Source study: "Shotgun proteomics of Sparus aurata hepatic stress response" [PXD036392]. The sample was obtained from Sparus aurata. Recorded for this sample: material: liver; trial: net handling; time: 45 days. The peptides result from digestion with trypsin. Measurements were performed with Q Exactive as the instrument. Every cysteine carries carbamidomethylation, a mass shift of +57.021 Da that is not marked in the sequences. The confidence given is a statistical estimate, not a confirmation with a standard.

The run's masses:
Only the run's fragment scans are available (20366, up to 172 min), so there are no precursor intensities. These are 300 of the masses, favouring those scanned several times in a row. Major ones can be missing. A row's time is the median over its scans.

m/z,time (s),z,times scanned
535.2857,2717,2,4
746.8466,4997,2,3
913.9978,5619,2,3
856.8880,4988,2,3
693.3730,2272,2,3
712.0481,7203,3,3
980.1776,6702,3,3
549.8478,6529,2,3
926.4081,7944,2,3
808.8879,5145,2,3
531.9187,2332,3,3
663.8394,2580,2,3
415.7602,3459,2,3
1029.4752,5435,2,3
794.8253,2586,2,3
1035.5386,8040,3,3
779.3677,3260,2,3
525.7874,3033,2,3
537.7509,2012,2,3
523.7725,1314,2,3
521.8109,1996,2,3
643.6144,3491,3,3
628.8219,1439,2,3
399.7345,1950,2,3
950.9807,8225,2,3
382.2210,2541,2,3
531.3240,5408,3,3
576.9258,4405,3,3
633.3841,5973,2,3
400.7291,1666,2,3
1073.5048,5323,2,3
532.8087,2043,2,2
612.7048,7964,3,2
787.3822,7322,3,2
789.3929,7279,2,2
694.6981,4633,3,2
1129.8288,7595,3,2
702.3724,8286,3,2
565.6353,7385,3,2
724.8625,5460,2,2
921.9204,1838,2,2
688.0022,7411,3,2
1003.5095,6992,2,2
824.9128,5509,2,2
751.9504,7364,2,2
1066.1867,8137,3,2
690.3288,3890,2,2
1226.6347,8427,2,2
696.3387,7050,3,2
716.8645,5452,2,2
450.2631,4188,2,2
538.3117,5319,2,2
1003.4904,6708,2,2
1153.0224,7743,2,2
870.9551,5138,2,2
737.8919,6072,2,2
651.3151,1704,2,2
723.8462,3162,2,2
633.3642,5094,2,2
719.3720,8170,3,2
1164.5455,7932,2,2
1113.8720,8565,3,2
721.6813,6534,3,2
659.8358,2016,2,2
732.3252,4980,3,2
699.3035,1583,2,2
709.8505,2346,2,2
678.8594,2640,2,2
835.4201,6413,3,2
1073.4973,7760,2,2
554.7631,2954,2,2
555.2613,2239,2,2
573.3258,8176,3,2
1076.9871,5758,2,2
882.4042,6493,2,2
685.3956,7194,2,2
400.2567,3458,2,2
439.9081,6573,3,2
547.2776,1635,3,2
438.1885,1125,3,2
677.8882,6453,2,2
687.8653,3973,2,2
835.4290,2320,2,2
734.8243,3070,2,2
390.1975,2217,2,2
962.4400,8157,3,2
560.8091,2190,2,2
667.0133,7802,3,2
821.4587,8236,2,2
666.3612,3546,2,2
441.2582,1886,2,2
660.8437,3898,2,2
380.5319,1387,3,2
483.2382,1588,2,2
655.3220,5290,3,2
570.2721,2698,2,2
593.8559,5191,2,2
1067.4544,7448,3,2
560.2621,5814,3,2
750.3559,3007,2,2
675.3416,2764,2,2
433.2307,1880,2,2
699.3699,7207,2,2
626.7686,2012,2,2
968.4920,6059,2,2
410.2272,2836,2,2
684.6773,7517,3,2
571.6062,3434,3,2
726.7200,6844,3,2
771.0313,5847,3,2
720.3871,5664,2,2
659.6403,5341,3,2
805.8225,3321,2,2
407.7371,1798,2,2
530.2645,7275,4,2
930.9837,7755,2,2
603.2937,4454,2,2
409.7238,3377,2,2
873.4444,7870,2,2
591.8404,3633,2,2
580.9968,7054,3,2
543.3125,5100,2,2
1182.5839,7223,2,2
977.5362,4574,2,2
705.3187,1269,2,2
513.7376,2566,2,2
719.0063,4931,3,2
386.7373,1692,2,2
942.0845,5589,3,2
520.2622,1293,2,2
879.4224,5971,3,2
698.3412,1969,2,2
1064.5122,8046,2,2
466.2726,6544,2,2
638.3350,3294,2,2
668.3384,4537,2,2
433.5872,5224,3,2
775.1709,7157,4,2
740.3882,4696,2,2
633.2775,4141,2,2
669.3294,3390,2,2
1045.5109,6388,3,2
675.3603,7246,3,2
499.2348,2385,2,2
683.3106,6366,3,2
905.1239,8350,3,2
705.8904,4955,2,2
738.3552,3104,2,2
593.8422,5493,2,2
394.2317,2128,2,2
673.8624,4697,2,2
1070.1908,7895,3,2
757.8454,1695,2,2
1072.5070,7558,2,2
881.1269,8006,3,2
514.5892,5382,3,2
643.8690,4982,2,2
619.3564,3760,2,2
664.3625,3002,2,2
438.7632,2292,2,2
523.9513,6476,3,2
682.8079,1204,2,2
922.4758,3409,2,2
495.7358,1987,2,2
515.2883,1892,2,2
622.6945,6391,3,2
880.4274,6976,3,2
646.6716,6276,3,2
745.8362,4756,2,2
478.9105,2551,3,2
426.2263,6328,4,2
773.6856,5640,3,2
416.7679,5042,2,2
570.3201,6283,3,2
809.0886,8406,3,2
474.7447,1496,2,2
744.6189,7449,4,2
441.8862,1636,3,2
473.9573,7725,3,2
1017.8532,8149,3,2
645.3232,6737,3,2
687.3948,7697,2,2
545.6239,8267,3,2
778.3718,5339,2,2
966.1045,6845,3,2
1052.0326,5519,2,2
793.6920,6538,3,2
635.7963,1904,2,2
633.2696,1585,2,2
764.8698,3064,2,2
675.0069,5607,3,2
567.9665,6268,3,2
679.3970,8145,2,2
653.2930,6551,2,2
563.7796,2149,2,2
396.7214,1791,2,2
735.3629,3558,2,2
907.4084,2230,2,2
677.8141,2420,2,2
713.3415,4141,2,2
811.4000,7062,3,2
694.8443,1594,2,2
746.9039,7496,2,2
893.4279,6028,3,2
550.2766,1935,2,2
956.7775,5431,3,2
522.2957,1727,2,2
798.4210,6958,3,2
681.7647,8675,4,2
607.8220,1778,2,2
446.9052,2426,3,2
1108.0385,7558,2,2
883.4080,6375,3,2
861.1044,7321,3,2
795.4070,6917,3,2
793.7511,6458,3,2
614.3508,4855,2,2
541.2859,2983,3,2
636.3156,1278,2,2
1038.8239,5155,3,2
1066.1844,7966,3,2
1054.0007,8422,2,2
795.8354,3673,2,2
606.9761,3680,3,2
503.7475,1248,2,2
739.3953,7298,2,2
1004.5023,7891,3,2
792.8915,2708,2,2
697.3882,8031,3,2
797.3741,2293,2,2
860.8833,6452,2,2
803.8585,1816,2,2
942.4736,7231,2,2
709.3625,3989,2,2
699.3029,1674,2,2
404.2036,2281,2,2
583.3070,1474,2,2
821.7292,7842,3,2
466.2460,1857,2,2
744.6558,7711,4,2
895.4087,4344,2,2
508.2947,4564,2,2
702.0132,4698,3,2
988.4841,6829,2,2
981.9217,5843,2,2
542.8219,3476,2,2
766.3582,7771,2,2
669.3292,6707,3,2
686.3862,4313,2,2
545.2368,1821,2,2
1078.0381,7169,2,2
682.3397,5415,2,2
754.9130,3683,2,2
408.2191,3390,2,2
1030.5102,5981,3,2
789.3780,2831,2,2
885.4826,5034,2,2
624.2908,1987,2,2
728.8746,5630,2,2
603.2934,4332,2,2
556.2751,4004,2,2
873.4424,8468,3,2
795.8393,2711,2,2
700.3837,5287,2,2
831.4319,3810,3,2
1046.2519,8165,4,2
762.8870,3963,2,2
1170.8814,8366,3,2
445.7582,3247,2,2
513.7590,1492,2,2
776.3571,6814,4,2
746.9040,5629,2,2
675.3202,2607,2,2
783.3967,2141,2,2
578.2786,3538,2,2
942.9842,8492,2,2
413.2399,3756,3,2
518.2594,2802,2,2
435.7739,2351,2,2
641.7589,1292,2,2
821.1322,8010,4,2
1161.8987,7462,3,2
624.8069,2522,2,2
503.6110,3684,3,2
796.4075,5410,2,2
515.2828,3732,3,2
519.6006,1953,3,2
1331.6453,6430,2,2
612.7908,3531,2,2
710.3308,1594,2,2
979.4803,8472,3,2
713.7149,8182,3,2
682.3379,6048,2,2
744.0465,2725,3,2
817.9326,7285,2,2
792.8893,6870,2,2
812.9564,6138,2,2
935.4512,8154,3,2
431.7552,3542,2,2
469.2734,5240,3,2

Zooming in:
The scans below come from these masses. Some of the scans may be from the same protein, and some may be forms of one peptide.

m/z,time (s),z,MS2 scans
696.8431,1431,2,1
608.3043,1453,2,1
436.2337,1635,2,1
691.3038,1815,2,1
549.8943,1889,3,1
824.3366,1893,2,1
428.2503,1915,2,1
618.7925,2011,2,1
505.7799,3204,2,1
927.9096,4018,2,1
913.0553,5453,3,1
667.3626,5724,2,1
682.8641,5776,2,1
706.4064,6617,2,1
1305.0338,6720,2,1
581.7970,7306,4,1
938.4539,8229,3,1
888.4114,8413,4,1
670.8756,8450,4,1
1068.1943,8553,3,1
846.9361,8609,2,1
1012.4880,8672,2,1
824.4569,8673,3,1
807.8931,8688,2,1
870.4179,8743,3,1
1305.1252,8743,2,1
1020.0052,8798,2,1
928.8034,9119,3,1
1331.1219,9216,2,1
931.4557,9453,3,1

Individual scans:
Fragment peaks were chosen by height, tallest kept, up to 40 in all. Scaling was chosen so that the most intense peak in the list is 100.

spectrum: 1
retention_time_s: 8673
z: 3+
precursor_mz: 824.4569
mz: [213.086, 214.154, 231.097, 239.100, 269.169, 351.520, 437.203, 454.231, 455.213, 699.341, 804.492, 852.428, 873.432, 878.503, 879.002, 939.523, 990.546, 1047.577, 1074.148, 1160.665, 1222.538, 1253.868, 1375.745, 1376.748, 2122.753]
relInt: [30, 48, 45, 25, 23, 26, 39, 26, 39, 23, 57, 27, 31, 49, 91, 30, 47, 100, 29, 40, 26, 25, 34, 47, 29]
Interpretation: QLTEMLPGILSQLGADSLTSLRK (good, 90%)
Protein: a variant or close relative of Transcription factor BTF3 (btf3l4, A0A671V1W6)
Matched peaks: internal-TE-H2O (213.086); a(2) (214.154); internal-TE (231.097); b(4)-H2O (454.231); b(4)-NH3 (455.213); b(6)-NH3 (699.341); y(7) (804.492); b(8)-H2O (852.428); y(17)++ (878.503); y(17)++ isotope (879.002); y(9) (990.546); y(10) (1047.577); y(11) (1160.665); y(13) (1375.745); y(13) isotope (1376.748)

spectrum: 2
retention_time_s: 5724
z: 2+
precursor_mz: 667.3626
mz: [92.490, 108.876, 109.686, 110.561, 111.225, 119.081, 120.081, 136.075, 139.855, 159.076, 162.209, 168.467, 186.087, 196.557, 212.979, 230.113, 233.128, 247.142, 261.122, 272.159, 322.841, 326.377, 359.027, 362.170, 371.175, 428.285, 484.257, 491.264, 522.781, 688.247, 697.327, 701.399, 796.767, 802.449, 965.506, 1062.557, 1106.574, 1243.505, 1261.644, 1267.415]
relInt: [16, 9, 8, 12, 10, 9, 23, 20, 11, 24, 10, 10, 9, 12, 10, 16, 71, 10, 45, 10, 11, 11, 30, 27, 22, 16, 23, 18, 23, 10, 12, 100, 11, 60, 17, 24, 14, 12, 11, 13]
Interpretation: SAIPYTPLCLAK (firm, 99%)
Protein: Xaa-Pro aminopeptidase 1 (XPNPEP1, A0A671WIK1)
Matched peaks: immonium Y (136.075); b(2) (159.076); b(3) (272.159); internal-PYT (362.170); internal-PLC (371.175); internal-PLCL (484.257); y(4) (491.264); y(9)-H2O++ (522.781); y(6) (701.399); y(7) (802.449); y(8) (965.506); y(9) (1062.557)

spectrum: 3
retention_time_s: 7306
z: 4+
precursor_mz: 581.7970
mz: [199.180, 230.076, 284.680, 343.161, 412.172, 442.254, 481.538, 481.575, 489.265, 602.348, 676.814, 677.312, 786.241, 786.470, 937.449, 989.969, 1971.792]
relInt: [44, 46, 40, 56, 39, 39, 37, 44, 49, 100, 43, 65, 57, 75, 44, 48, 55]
Interpretation: KGPAAERDYSNYWAIINDLK (tentative, 60%)
Protein: Keratin 15 (krt94, A0A671TYG4) (or a close relative), if the peptide is right
Matched peaks: internal-IND (343.161); y(4) (489.265); y(5) (602.348); b(12)++ (676.814); b(12)++ isotope (677.312); y(7) (786.470)

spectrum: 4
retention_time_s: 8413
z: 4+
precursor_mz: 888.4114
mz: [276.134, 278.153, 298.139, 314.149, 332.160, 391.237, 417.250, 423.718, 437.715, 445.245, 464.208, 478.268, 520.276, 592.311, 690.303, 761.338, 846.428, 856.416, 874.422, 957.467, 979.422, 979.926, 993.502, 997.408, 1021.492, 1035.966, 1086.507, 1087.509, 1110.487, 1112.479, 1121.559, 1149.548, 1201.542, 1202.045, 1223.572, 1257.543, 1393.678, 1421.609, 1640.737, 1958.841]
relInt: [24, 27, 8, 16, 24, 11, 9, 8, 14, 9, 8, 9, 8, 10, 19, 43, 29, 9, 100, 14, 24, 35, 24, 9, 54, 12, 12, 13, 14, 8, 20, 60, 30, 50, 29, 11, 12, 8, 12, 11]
Interpretation: FRCPEALFQPSFLGMESCGIHETTYNSIMK (firm, 99%)
Protein: Actin gamma 1 (actb2, A0A671WC55)
Matched peaks: internal-FQ (276.134); y(2) (278.153); internal-PEA (298.139); internal-PSF-H2O (314.149); internal-PSF (332.160); y(3) (391.237); b(7)++ (437.715); internal-PSFL (445.245); b(3) (464.208); y(4) (478.268); y(5) (592.311); b(5) (690.303); b(6) (761.338); a(7) (846.428); y(7) (856.416); b(7) (874.422); y(8) (957.467); y(17)++ (979.422); y(17)++ isotope (979.926); a(8) (993.502); b(8) (1021.492); y(18)++ (1035.966); y(9) (1086.507); y(9) isotope (1087.509); a(9) (1121.559); b(9) (1149.548); y(21)++ (1201.542); y(21)++ isotope (1202.045); y(10) (1223.572); y(12) (1393.678); y(14) (1640.737)

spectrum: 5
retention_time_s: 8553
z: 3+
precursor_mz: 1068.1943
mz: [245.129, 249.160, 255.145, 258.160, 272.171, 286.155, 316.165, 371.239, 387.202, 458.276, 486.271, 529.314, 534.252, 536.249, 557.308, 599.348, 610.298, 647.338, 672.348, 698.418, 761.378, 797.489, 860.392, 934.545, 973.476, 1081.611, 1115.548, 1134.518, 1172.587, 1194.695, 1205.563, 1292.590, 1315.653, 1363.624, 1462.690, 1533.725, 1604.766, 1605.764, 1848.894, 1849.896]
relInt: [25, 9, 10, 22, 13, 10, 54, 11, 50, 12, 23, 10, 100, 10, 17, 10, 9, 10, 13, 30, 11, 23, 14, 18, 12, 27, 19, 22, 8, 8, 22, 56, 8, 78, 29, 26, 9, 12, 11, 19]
Interpretation: YISPFHDIPMYADESQNIFHVVVEVPR (good, 90%)
Protein: inorganic diphosphatase (PPA1, A0A671XX14)
Matched peaks: a(2) (249.160); y(2)-NH3 (255.145); y(2) (272.171); y(3) (371.239); y(5) (599.348); internal-PFHDI (610.298); y(6) (698.418); y(7) (797.489); b(7) (860.392); y(8) (934.545); b(8) (973.476); y(9) (1081.611); y(19)++ (1115.548); y(10) (1194.695)
Apparently also in the isolation window: WVPFAAVASANCVNIPMMR/2 at m/z 1067.52, with b(2) (286.155); y(4) (534.252); y(5) (647.338); b(6) (672.348); y(6) (761.378); y(9) (1134.518); y(10) (1205.563); y(11) (1292.590); y(12) (1363.624); y(13) (1462.690); y(14) (1533.725); y(15) (1604.766); y(17) (1848.894)

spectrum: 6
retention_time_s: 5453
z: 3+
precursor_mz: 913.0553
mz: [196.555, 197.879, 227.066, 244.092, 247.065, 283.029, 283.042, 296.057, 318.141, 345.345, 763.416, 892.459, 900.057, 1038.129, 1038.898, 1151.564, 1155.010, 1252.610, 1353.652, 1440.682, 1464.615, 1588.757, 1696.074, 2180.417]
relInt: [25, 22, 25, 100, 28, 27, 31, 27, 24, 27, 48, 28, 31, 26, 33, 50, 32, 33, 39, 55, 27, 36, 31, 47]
Interpretation: DQGQCGSCWAFSTTGAMEGQQFRK (good, 90%)
Protein: Cathepsin L (CTSL, A0A2R2YUM7)
Matched peaks: b(2)-NH3 (227.066); b(2) (244.092); y(6) (763.416); y(7) (892.459); y(10) (1151.564); y(20)++ (1155.010); y(11) (1252.610); y(12) (1353.652); y(13) (1440.682)

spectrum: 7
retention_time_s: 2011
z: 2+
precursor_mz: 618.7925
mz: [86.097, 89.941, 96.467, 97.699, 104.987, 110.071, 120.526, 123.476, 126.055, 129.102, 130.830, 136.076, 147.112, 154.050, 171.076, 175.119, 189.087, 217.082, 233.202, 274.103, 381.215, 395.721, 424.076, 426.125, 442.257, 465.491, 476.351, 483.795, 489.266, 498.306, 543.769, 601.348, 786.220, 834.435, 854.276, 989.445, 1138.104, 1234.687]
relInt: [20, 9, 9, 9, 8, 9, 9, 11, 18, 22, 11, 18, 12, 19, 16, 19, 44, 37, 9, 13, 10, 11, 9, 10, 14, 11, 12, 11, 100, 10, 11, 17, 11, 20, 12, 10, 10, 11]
Interpretation: SEGETIMPSTGK (good, 90%)
Protein: Coatomer subunit delta (ARCN1, A0A671UKN7)
Matched peaks: immonium L/I (86.097); y(1)-H2O (129.102); y(1) (147.112); a(2) (189.087); b(2) (217.082); b(3) (274.103); y(5) (489.266); y(8) (834.435)

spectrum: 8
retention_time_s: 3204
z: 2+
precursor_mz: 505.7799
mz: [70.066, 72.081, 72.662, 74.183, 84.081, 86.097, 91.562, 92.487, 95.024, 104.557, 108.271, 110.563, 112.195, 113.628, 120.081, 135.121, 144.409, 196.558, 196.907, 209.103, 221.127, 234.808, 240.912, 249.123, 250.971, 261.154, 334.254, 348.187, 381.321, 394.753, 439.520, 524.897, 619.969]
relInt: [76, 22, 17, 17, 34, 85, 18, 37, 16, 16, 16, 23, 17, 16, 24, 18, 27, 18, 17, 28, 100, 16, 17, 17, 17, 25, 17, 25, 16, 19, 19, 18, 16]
Interpretation: TFITSISNK (good, 90%)
Protein: Dihydropyrimidine dehydrogenase [NADP(+)] (DPYD, A0A671UTQ1)
Matched peaks: immonium K-NH3 (84.081); immonium L/I (86.097); immonium F (120.081); a(2) (221.127); b(2) (249.123); y(2) (261.154); y(3) (348.187)

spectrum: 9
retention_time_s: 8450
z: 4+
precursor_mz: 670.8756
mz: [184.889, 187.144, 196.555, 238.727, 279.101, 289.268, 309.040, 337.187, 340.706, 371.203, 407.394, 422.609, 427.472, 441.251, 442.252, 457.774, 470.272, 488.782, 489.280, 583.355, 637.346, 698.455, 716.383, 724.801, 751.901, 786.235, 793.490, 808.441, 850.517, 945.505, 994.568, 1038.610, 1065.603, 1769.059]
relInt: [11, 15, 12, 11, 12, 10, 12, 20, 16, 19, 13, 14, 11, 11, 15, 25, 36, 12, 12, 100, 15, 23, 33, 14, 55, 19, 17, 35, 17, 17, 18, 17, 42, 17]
Interpretation: RVDVLPLGSGAIAGTPFDIDRELLR (firm, 99%)
Protein: Argininosuccinate lyase (ASL, A0A671W5Y1)
Matched peaks: b(6)++ (340.706); b(3) (371.203); y(7)++ (457.774); b(4) (470.272); b(10)-H2O++ (488.782); b(10)-NH3++ (489.280); b(5) (583.355); y(10)++ (637.346); y(12)++ (716.383); y(13)++ (751.901); b(7) (793.490); y(14)++ (808.441); b(8) (850.517); b(10) (994.568); b(11) (1065.603)

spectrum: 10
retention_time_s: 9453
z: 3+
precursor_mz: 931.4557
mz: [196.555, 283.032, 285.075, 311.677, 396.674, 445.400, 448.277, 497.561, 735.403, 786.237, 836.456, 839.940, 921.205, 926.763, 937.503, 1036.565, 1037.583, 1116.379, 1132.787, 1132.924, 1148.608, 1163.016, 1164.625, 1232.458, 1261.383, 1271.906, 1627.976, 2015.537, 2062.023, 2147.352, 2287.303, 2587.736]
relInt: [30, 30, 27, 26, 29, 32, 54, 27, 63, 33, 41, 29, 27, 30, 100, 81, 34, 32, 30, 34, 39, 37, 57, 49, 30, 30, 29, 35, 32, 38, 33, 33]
Interpretation: EAMFDCYDTVLAVLQVTTGVMSTLK (good, 90%)
Protein: Argininosuccinate lyase (ASL, A0A671W5Y1)
Matched peaks: y(4) (448.277); y(7) (735.403); y(8) (836.456); y(9) (937.503); y(10) (1036.565); y(11) (1164.625); b(10) (1232.458)

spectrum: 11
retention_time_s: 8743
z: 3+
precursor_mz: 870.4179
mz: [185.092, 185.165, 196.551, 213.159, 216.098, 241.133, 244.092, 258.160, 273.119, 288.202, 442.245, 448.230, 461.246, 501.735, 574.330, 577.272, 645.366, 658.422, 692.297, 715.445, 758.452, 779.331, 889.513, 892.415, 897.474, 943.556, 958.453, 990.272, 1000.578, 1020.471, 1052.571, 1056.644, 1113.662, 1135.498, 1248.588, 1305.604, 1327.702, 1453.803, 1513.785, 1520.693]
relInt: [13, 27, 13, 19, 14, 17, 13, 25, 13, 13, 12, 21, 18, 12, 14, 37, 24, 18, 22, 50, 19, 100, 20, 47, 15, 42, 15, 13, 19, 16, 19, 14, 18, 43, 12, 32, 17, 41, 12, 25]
Interpretation: LVTTEEMTAISQGLDQISDEWSR (firm, 99%)
Protein: Argininosuccinate lyase (ASL, A0A671W5Y1)
Matched peaks: a(2) (185.165); b(2) (213.159); internal-SQ (216.098); internal-DQ (244.092); internal-SQG (273.119); y(3) (448.230); y(8)-H2O++ (501.735); y(4) (577.272); y(5) (692.297); y(6) (779.331); y(7) (892.415); b(9)-H2O (958.453); y(8) (1020.471); y(9) (1135.498); y(10) (1248.588); y(11) (1305.604); y(13) (1520.693)

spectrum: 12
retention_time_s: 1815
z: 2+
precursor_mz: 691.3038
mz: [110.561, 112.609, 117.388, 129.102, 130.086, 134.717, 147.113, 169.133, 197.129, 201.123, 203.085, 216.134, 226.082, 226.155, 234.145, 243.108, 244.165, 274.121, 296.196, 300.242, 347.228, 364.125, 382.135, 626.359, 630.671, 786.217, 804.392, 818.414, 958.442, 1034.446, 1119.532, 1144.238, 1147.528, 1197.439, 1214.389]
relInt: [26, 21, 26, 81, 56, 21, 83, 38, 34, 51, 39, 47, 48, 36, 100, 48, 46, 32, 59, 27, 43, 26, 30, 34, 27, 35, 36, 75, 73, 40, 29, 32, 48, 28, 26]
Interpretation: no reliable match

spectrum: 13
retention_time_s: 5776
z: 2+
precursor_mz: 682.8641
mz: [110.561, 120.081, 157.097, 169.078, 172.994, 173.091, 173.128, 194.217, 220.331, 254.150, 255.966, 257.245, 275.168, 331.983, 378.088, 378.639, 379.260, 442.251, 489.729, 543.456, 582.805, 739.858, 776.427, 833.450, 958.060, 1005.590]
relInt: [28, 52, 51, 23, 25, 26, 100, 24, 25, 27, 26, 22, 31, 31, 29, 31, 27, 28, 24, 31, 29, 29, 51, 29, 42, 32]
Interpretation: SLPSFGPYLQQK (good, 90%)
Protein: Dihydropyrimidine dehydrogenase [NADP(+)] (DPYD, A0A671UTQ1)
Matched peaks: immonium F (120.081); a(2) (173.128); y(2) (275.168); y(10)++ (582.805); y(6) (776.427); y(7) (833.450)

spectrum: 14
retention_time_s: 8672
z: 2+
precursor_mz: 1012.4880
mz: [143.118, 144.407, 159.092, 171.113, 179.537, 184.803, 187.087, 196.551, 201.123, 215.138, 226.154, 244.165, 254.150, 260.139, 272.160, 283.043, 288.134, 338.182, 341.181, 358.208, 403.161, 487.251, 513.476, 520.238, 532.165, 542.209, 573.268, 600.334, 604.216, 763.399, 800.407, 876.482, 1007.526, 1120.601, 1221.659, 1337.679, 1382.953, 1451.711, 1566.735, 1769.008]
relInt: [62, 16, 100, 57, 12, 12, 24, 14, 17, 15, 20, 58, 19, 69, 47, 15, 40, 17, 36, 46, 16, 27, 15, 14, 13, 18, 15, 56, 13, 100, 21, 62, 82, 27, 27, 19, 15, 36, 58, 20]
Interpretation: GITWDDDTLMIYLENPK (firm, 99%)
Protein: Cytochrome c, somatic (CYCS, A0A2D1CH23)
Matched peaks: a(2) (143.118); immonium W (159.092); b(2) (171.113); internal-IT (215.138); y(2)-H2O (226.154); y(2) (244.165); b(3)-H2O (254.150); internal-TW-CO (260.139); b(3) (272.160); internal-TW (288.134); y(3)-NH3 (341.181); y(3) (358.208); internal-TWD (403.161); y(4) (487.251); internal-YLEN (520.238); internal-WDDD (532.165); b(5) (573.268); y(5) (600.334); y(6) (763.399); y(7) (876.482); y(8) (1007.526); y(9) (1120.601); y(10) (1221.659); y(12) (1451.711); y(13) (1566.735)

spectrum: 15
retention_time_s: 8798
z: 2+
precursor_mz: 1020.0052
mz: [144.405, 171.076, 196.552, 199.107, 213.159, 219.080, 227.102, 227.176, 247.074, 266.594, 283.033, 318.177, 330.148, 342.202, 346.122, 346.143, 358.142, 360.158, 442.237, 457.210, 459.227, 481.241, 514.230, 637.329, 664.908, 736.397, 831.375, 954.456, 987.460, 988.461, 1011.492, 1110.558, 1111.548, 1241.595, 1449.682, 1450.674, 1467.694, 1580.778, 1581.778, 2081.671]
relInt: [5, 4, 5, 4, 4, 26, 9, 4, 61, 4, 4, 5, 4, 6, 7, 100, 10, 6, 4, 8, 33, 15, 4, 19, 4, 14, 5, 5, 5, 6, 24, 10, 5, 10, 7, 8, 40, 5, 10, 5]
Interpretation: DMVILPEMVGSMVGVYNGK (firm, 99%)
Protein: 40S ribosomal protein S15 (RPS15, A0A671UJX3)
Matched peaks: internal-PE-CO (199.107); internal-VI (213.159); a(2) (219.080); internal-PE (227.102); internal-IL (227.176); b(2) (247.074); y(3) (318.177); b(3) (346.143); internal-PEM (358.142); internal-EMV (360.158); internal-PEMV (457.210); b(4) (459.227); y(4) (481.241); internal-PEMVG (514.230); y(6) (637.329); y(7) (736.397); y(10) (1011.492); y(11) (1110.558); y(12) (1241.595); y(14)-H2O (1449.682); y(14)-NH3 (1450.674); y(14) (1467.694); y(15) (1580.778)

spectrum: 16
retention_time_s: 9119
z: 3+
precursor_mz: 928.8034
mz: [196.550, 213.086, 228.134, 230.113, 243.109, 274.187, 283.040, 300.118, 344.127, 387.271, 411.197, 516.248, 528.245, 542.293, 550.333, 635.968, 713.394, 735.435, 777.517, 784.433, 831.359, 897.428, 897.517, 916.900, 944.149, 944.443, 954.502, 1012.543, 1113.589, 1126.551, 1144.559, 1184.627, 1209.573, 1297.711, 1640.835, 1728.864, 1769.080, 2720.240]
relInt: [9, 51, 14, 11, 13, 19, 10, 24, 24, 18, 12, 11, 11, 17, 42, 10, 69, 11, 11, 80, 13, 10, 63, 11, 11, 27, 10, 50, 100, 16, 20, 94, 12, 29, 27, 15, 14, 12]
Interpretation: INQSVMEAALSPDMLATDLAYYLVR (firm, 99%)
Protein: Argininosuccinate lyase (ASL, A0A671W5Y1)
Matched peaks: internal-PD (213.086); b(2) (228.134); internal-NQ (243.109); y(2) (274.187); internal-SPD (300.118); internal-PDM (344.127); y(3) (387.271); internal-PDMLA (528.245); b(5) (542.293); y(4) (550.333); y(5) (713.394); y(6) (784.433); y(7) (897.517); b(9) (944.443); y(8) (1012.543); y(9) (1113.589); b(11)-H2O (1126.551); b(11) (1144.559); y(10) (1184.627); y(11) (1297.711); y(14) (1640.835)

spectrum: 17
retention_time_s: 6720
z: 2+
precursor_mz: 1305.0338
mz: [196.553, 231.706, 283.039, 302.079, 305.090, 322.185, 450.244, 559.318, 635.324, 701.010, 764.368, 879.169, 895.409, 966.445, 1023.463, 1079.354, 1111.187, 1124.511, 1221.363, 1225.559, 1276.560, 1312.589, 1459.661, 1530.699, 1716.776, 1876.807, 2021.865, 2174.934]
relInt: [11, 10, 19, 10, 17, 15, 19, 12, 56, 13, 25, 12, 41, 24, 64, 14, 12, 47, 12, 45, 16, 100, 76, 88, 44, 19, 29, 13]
Against scan 6, the neutral mass is about 128.09 Da lighter. Moved by the same mass: that scan's y(6) to 635.324 (y(5) here), y(7) to 764.368 (y(6) here), y(10) to 1023.463 (y(9) here), y(11) to 1124.511 (y(10) here), y(12) to 1225.559 (y(11) here).
Interpretation: DQGQCGSCWAFSTTGAMEGQQFR (firm, 99%)
Protein: Cathepsin L (CTSL, A0A2R2YUM7)
Matched peaks: internal-CGS (305.090); y(2) (322.185); y(3) (450.244); y(5) (635.324); y(6) (764.368); y(7) (895.409); y(8) (966.445); y(9) (1023.463); b(9) (1079.354); y(10) (1124.511); y(11) (1225.559); y(12) (1312.589); y(13) (1459.661); y(14) (1530.699); y(15) (1716.776); y(16) (1876.807)

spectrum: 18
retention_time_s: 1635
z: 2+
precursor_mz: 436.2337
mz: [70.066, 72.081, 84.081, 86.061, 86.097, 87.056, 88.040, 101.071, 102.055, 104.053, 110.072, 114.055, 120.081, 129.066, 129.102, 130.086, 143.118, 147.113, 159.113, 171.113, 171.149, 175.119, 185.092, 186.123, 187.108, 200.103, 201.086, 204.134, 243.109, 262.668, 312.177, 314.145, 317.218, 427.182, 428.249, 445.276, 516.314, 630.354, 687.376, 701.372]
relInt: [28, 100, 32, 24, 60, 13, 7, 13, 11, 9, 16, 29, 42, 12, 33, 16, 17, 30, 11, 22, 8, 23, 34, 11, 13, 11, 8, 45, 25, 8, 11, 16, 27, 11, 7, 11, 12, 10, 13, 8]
Interpretation: (+42.01)-AAGNAQIGK (firm, 99%)
Protein: Peroxiredoxin-1 (PRDX1, A0A671UQR2)
Matched peaks: immonium K-NH3 (84.081); a(1) (86.061); immonium L/I (86.097); immonium N (87.056); immonium Q (101.071); b(1) (114.055); y(1)-H2O (129.102); y(1)-NH3 (130.086); y(1) (147.113); b(2) (185.092); y(2)-H2O (186.123); y(2)-NH3 (187.108); y(2) (204.134); internal-AGN (243.109); internal-NAQ (314.145); y(3) (317.218); y(4)-NH3 (428.249); y(4) (445.276); y(5) (516.314); y(6) (630.354); y(7) (687.376)

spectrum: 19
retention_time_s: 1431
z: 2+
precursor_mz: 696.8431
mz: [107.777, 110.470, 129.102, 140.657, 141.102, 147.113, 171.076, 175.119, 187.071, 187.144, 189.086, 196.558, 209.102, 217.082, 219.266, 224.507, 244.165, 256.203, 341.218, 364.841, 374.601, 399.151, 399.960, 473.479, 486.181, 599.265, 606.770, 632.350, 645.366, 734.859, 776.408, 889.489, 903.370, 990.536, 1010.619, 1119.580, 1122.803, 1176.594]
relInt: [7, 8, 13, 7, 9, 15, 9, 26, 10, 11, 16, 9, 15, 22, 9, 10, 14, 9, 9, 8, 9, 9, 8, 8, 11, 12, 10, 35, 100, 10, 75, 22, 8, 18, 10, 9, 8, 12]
Against scan 7, the neutral mass is about 156.10 Da heavier. The peaks in common include scan 7's b(2). Shifted by that mass: scan 7's y(5) to 645.366 (y(6) here), y(8) to 990.536 (y(9) here).
Interpretation: SEGETIMPSTGKR (firm, 99%)
Protein: Coatomer subunit delta (ARCN1, A0A671UKN7)
Matched peaks: y(1) (175.119); internal-EG (187.071); a(2) (189.086); b(2) (217.082); b(5)-H2O (486.181); b(6)-H2O (599.265); y(6) (645.366); y(7) (776.408); y(8) (889.489); y(9) (990.536); y(10) (1119.580); y(11) (1176.594)

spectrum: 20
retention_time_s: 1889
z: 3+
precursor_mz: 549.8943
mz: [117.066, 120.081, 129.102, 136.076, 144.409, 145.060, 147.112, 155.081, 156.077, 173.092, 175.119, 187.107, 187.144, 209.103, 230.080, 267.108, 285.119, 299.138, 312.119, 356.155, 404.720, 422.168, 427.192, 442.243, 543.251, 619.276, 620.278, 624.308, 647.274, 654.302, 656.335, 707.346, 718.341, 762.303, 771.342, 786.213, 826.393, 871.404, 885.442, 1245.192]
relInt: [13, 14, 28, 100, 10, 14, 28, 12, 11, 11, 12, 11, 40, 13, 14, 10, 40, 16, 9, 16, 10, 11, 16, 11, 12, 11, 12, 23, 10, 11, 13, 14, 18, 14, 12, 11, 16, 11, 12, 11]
Interpretation: SGSYRDGYDGYAAHE (good, 90%)
Protein: Cold inducible RNA binding protein a (cirbpa, A0A671WTP3)
Matched peaks: a(2) (117.066); immonium Y (136.076); b(2) (145.060); y(2)-H2O (267.108); y(2) (285.119); y(3) (356.155); y(4) (427.192); y(6) (647.274); y(7) (762.303)

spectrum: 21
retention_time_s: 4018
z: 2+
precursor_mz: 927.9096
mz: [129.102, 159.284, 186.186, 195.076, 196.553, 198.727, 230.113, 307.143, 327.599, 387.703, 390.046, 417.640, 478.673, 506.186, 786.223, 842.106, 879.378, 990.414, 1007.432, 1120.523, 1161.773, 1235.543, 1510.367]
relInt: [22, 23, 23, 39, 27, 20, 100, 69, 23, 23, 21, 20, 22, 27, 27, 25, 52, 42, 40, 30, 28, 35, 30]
Interpretation: TQFDQDLQNCNALCK (good, 90%)
Protein: Tetraspanin 31 (TSPAN31, A0A671V221)
Matched peaks: y(1)-H2O (129.102); b(2) (230.113); y(2) (307.143); internal-FDQD (506.186); y(7) (879.378); y(8)-NH3 (990.414); y(8) (1007.432); y(9) (1120.523); y(10) (1235.543)

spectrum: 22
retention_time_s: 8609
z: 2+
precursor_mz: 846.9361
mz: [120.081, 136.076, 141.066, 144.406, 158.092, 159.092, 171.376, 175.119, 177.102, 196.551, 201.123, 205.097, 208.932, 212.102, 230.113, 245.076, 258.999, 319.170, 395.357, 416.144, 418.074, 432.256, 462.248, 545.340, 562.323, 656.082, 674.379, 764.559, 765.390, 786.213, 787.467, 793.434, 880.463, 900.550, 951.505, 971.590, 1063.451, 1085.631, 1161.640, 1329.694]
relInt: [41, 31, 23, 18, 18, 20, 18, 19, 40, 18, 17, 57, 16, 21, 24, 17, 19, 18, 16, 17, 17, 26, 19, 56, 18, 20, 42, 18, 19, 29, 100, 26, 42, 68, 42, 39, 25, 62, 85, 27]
Interpretation: QTSTNPIASIFAWTR (good, 95%)
Protein: isocitrate dehydrogenase (NADP(+)) (IDH2, A0A671WT70)
Matched peaks: immonium F (120.081); y(1)-NH3 (158.092); immonium W (159.092); y(1) (175.119); b(2)-H2O (212.102); b(2) (230.113); y(3) (462.248); y(6) (793.434); y(7) (880.463); y(8) (951.505); y(10) (1161.640)
Apparently also in the isolation window: GFGTDENAIIELLGSR/2 at m/z 846.43, with b(2) (205.097); y(3) (319.170); y(4) (432.256); y(5) (545.340); y(6) (674.379); y(7) (787.467); y(8) (900.550); y(9) (971.590); y(10) (1085.631); y(12) (1329.694)

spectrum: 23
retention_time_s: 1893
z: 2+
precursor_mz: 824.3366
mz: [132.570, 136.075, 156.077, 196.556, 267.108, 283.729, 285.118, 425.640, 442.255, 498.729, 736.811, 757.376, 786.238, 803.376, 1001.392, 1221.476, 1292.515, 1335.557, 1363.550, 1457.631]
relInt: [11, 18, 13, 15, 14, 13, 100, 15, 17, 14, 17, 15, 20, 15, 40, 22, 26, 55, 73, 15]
Interpretation: SGSYRDGYDGYAAHE (good, 90%)
Protein: Cold inducible RNA binding protein a (cirbpa, A0A671WTP3)
Matched peaks: immonium Y (136.075); y(2)-H2O (267.108); y(2) (285.118); b(9) (1001.392); b(11) (1221.476); b(12) (1292.515); a(13) (1335.557); b(13) (1363.550)

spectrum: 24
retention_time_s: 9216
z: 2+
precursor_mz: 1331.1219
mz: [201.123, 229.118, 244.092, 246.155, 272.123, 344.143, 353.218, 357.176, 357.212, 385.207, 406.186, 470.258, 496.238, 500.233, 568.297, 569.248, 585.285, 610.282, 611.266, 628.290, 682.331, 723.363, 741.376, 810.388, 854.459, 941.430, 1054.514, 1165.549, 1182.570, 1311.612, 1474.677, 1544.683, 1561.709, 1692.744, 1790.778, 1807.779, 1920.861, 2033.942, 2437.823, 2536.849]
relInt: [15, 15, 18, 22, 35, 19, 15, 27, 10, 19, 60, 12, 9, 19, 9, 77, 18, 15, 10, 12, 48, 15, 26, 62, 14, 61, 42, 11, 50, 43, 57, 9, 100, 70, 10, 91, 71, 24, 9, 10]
Interpretation: GVDLDQLLDMSYEQLMQLYCAR (firm, 99%)
Protein: 40S ribosomal protein S15 (RPS15, A0A671UJX3)
Matched peaks: internal-DL-CO (201.123); internal-DL (229.118); internal-DQ (244.092); y(2) (246.155); b(3) (272.123); internal-DLD (344.143); internal-LDQ (357.176); a(4) (357.212); b(4) (385.207); y(3) (406.186); internal-LDQL (470.258); b(5) (500.233); y(4) (569.248); b(6)-H2O (610.282); b(6)-NH3 (611.266); b(6) (628.290); y(5) (682.331); b(7)-H2O (723.363); b(7) (741.376); y(6) (810.388); b(8) (854.459); y(7) (941.430); y(8) (1054.514); y(9)-NH3 (1165.549); y(9) (1182.570); y(10) (1311.612); y(11) (1474.677); y(12)-NH3 (1544.683); y(12) (1561.709); y(13) (1692.744); y(14) (1807.779); y(15) (1920.861); y(16) (2033.942)

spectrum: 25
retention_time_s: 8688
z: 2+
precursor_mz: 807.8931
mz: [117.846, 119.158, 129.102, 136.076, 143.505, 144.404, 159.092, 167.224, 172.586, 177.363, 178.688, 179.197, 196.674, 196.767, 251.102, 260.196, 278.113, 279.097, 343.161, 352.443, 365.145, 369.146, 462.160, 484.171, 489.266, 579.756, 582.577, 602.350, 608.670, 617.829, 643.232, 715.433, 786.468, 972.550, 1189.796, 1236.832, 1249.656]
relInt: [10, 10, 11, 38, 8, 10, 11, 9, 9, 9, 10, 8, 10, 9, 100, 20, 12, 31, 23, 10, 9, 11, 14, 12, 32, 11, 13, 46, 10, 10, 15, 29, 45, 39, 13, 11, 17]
Interpretation: DYSNYWAIINDLK (firm, 99%)
Protein: Keratin 15 (krt94, A0A671TYG4) (or a close relative)
Matched peaks: y(1)-H2O (129.102); immonium Y (136.076); immonium W (159.092); a(2) (251.102); y(2) (260.196); internal-NY (278.113); b(2) (279.097); internal-IND (343.161); internal-YSN (365.145); b(4)-H2O (462.160); y(4) (489.266); y(5) (602.350); b(5) (643.232); y(6) (715.433); y(7) (786.468); y(8) (972.550); y(10) (1249.656)

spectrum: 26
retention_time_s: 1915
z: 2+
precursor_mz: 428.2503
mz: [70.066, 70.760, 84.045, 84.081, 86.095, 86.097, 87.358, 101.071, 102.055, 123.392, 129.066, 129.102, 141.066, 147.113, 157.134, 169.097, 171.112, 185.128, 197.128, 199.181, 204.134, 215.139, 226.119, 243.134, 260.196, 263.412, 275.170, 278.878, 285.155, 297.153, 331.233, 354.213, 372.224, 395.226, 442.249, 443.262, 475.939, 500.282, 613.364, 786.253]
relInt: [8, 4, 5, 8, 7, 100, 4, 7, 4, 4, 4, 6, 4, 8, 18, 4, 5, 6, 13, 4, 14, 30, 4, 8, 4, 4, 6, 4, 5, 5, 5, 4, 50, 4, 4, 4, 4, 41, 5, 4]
Interpretation: ELIGAPAGK (firm, 99%)
Protein: Argininosuccinate lyase (ASL, A0A671W5Y1)
Matched peaks: immonium P (70.066); immonium E-H2O (84.045); immonium K-NH3 (84.081); immonium L/I (86.097); internal-GA-CO (101.071); a(1) (102.055); internal-GA (129.066); y(1)-H2O (129.102); y(1) (147.113); internal-AP (169.097); internal-IG (171.112); y(2) (204.134); a(2) (215.139); internal-GAP (226.119); b(2) (243.134); y(3) (275.170); internal-GAPA (297.153); y(4)-H2O (354.213); y(4) (372.224); b(4)-H2O (395.226); y(5) (443.262); y(6) (500.282); y(7) (613.364)

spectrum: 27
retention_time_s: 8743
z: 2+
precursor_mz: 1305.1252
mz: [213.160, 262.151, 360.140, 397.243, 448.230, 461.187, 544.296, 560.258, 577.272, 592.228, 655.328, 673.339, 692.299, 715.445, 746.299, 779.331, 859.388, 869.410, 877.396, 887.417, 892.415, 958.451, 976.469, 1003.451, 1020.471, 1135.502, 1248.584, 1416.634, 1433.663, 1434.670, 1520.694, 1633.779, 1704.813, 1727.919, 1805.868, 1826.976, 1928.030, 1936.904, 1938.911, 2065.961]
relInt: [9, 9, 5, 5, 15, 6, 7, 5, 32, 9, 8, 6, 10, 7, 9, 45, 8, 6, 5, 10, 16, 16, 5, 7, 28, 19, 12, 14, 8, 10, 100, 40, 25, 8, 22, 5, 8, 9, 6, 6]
The same neutral mass as scan 11, in a different charge state and at about the same time. Shared peaks include that scan's y(4), y(5), y(6), y(7), y(8), y(9), y(10) and y(13).
Interpretation: LVTTEEMTAISQGLDQISDEWSR (firm, 99%)
Protein: Argininosuccinate lyase (ASL, A0A671W5Y1)
Matched peaks: b(2) (213.160); y(2) (262.151); internal-TEE (360.140); b(4)-H2O (397.243); y(3) (448.230); internal-TTEE (461.187); b(5) (544.296); y(4) (577.272); b(6)-H2O (655.328); b(6) (673.339); y(5) (692.299); y(6) (779.331); b(8)-H2O (887.417); y(7) (892.415); b(9)-H2O (958.451); b(9) (976.469); y(8)-NH3 (1003.451); y(8) (1020.471); y(9) (1135.502); y(10) (1248.584); y(12)-NH3 (1416.634); y(12) (1433.663); y(12) isotope (1434.670); y(13) (1520.694); y(14) (1633.779); y(15) (1704.813); y(16) (1805.868); y(17) (1936.904); y(18) (2065.961)

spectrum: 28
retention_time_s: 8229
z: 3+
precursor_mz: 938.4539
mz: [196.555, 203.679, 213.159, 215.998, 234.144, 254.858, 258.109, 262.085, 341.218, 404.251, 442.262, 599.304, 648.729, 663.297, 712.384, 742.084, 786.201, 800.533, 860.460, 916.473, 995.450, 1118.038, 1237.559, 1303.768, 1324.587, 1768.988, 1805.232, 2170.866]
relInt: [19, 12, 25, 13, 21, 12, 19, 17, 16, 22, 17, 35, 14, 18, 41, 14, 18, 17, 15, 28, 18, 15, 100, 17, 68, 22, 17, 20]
Interpretation: unassigned

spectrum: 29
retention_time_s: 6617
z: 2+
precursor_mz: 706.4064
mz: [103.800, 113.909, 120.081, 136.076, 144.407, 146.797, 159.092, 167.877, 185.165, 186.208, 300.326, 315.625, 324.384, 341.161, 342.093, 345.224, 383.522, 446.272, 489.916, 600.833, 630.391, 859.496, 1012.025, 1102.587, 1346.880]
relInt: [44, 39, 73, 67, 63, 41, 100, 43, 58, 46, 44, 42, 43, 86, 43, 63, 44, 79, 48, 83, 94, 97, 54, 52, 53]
Interpretation: LVPGWTQAITIGR (good, 90%)
Protein: a variant or close relative of isocitrate dehydrogenase (NADP(+)) (IDH2, A0A671WT70)
Matched peaks: immonium W (159.092); a(2) (185.165); internal-PGW (341.161); y(3) (345.224); y(4) (446.272); y(6) (630.391); y(8) (859.496); y(10) (1102.587)

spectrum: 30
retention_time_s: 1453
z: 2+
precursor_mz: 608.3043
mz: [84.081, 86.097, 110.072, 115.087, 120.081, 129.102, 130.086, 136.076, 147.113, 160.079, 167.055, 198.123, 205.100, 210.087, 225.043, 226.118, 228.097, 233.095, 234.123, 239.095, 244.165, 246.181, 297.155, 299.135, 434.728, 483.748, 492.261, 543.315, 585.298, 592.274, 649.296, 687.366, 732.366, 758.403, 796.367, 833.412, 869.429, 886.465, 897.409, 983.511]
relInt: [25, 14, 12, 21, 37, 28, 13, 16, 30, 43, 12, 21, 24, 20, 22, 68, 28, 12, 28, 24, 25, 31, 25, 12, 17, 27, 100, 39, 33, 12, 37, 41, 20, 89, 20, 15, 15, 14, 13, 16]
Interpretation: MTPQAGSPAEVK (firm, 99%)
Protein: Cordon-bleu WH2 repeat protein like 1 (COBLL1, A0A671XJD6)
Matched peaks: immonium K-NH3 (84.081); y(1)-H2O (129.102); y(1)-NH3 (130.086); y(1) (147.113); internal-PQ-CO (198.123); a(2) (205.100); internal-PQ (226.118); b(2) (233.095); y(2) (246.181); internal-PQA (297.155); y(9)-H2O++ (434.728); y(10)-NH3++ (483.748); y(10)++ (492.261); y(5) (543.315); y(7) (687.366); y(8) (758.403); y(9)-NH3 (869.429); y(9) (886.465); y(10) (983.511)

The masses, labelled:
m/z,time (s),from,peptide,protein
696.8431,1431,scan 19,SEGETIMPSTGKR,ARCN1
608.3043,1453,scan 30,MTPQAGSPAEVK,COBLL1
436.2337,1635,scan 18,(+42.01)-AAGNAQIGK,PRDX1
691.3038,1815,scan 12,not assigned,-
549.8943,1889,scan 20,SGSYRDGYDGYAAHE,cirbpa
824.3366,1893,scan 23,SGSYRDGYDGYAAHE,cirbpa
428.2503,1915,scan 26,ELIGAPAGK,ASL
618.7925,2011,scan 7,SEGETIMPSTGK,ARCN1
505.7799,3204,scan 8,TFITSISNK,DPYD
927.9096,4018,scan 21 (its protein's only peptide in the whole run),TQFDQDLQNCNALCK,TSPAN31 (rests on one peptide)
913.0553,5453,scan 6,DQGQCGSCWAFSTTGAMEGQQFRK,CTSL
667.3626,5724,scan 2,SAIPYTPLCLAK,XPNPEP1
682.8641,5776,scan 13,SLPSFGPYLQQK,DPYD
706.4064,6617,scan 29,LVPGWTQAITIGR,a variant or close relative of IDH2
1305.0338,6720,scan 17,DQGQCGSCWAFSTTGAMEGQQFR,CTSL
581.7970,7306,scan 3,KGPAAERDYSNYWAIINDLK (uncertain),"krt94 (or a close relative), if the peptide is right"
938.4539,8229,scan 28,not assigned,-
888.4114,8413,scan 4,FRCPEALFQPSFLGMESCGIHETTYNSIMK,actb2
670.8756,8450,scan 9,RVDVLPLGSGAIAGTPFDIDRELLR,ASL
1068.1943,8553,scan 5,YISPFHDIPMYADESQNIFHVVVEVPR,PPA1
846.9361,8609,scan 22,QTSTNPIASIFAWTR,IDH2
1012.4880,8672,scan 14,GITWDDDTLMIYLENPK,CYCS
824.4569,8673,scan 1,QLTEMLPGILSQLGADSLTSLRK,a variant or close relative of btf3l4
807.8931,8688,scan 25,DYSNYWAIINDLK,krt94 (or a close relative)
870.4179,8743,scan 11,LVTTEEMTAISQGLDQISDEWSR,ASL
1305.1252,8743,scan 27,LVTTEEMTAISQGLDQISDEWSR,ASL
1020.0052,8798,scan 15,DMVILPEMVGSMVGVYNGK,RPS15
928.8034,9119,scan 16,INQSVMEAALSPDMLATDLAYYLVR,ASL
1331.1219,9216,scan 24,GVDLDQLLDMSYEQLMQLYCAR,RPS15
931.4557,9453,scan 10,EAMFDCYDTVLAVLQVTTGVMSTLK,ASL

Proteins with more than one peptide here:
- Scans 6 and 17: 2 peptides of Cathepsin L (CTSL, A0A2R2YUM7). These scans cover residues 132-155 of its 336 residues.
- Scans 7 and 19: 2 peptides of Coatomer subunit delta (ARCN1, A0A671UKN7). These scans cover residues 256-268 of its 522 residues.
- Scans 8 and 13: 2 peptides of Dihydropyrimidine dehydrogenase [NADP(+)] (DPYD, A0A671UTQ1). These scans cover residues 96-104 and 871-882 of its 1020 residues.
- Scans 9, 10, 11, 16, 26 and 27: 5 peptides of Argininosuccinate lyase (ASL, A0A671W5Y1). These scans cover residues 119-141, 163-171, 258-282 and 395-444 of its 529 residues.
- Scans 15 and 24: 2 peptides of 40S ribosomal protein S15 (RPS15, A0A671UJX3). These scans cover residues 19-40 and 82-100 of its 145 residues.
- Scans 22 and 29: 2 peptides of isocitrate dehydrogenase (NADP(+)) (IDH2, A0A671WT70) or of its close relatives.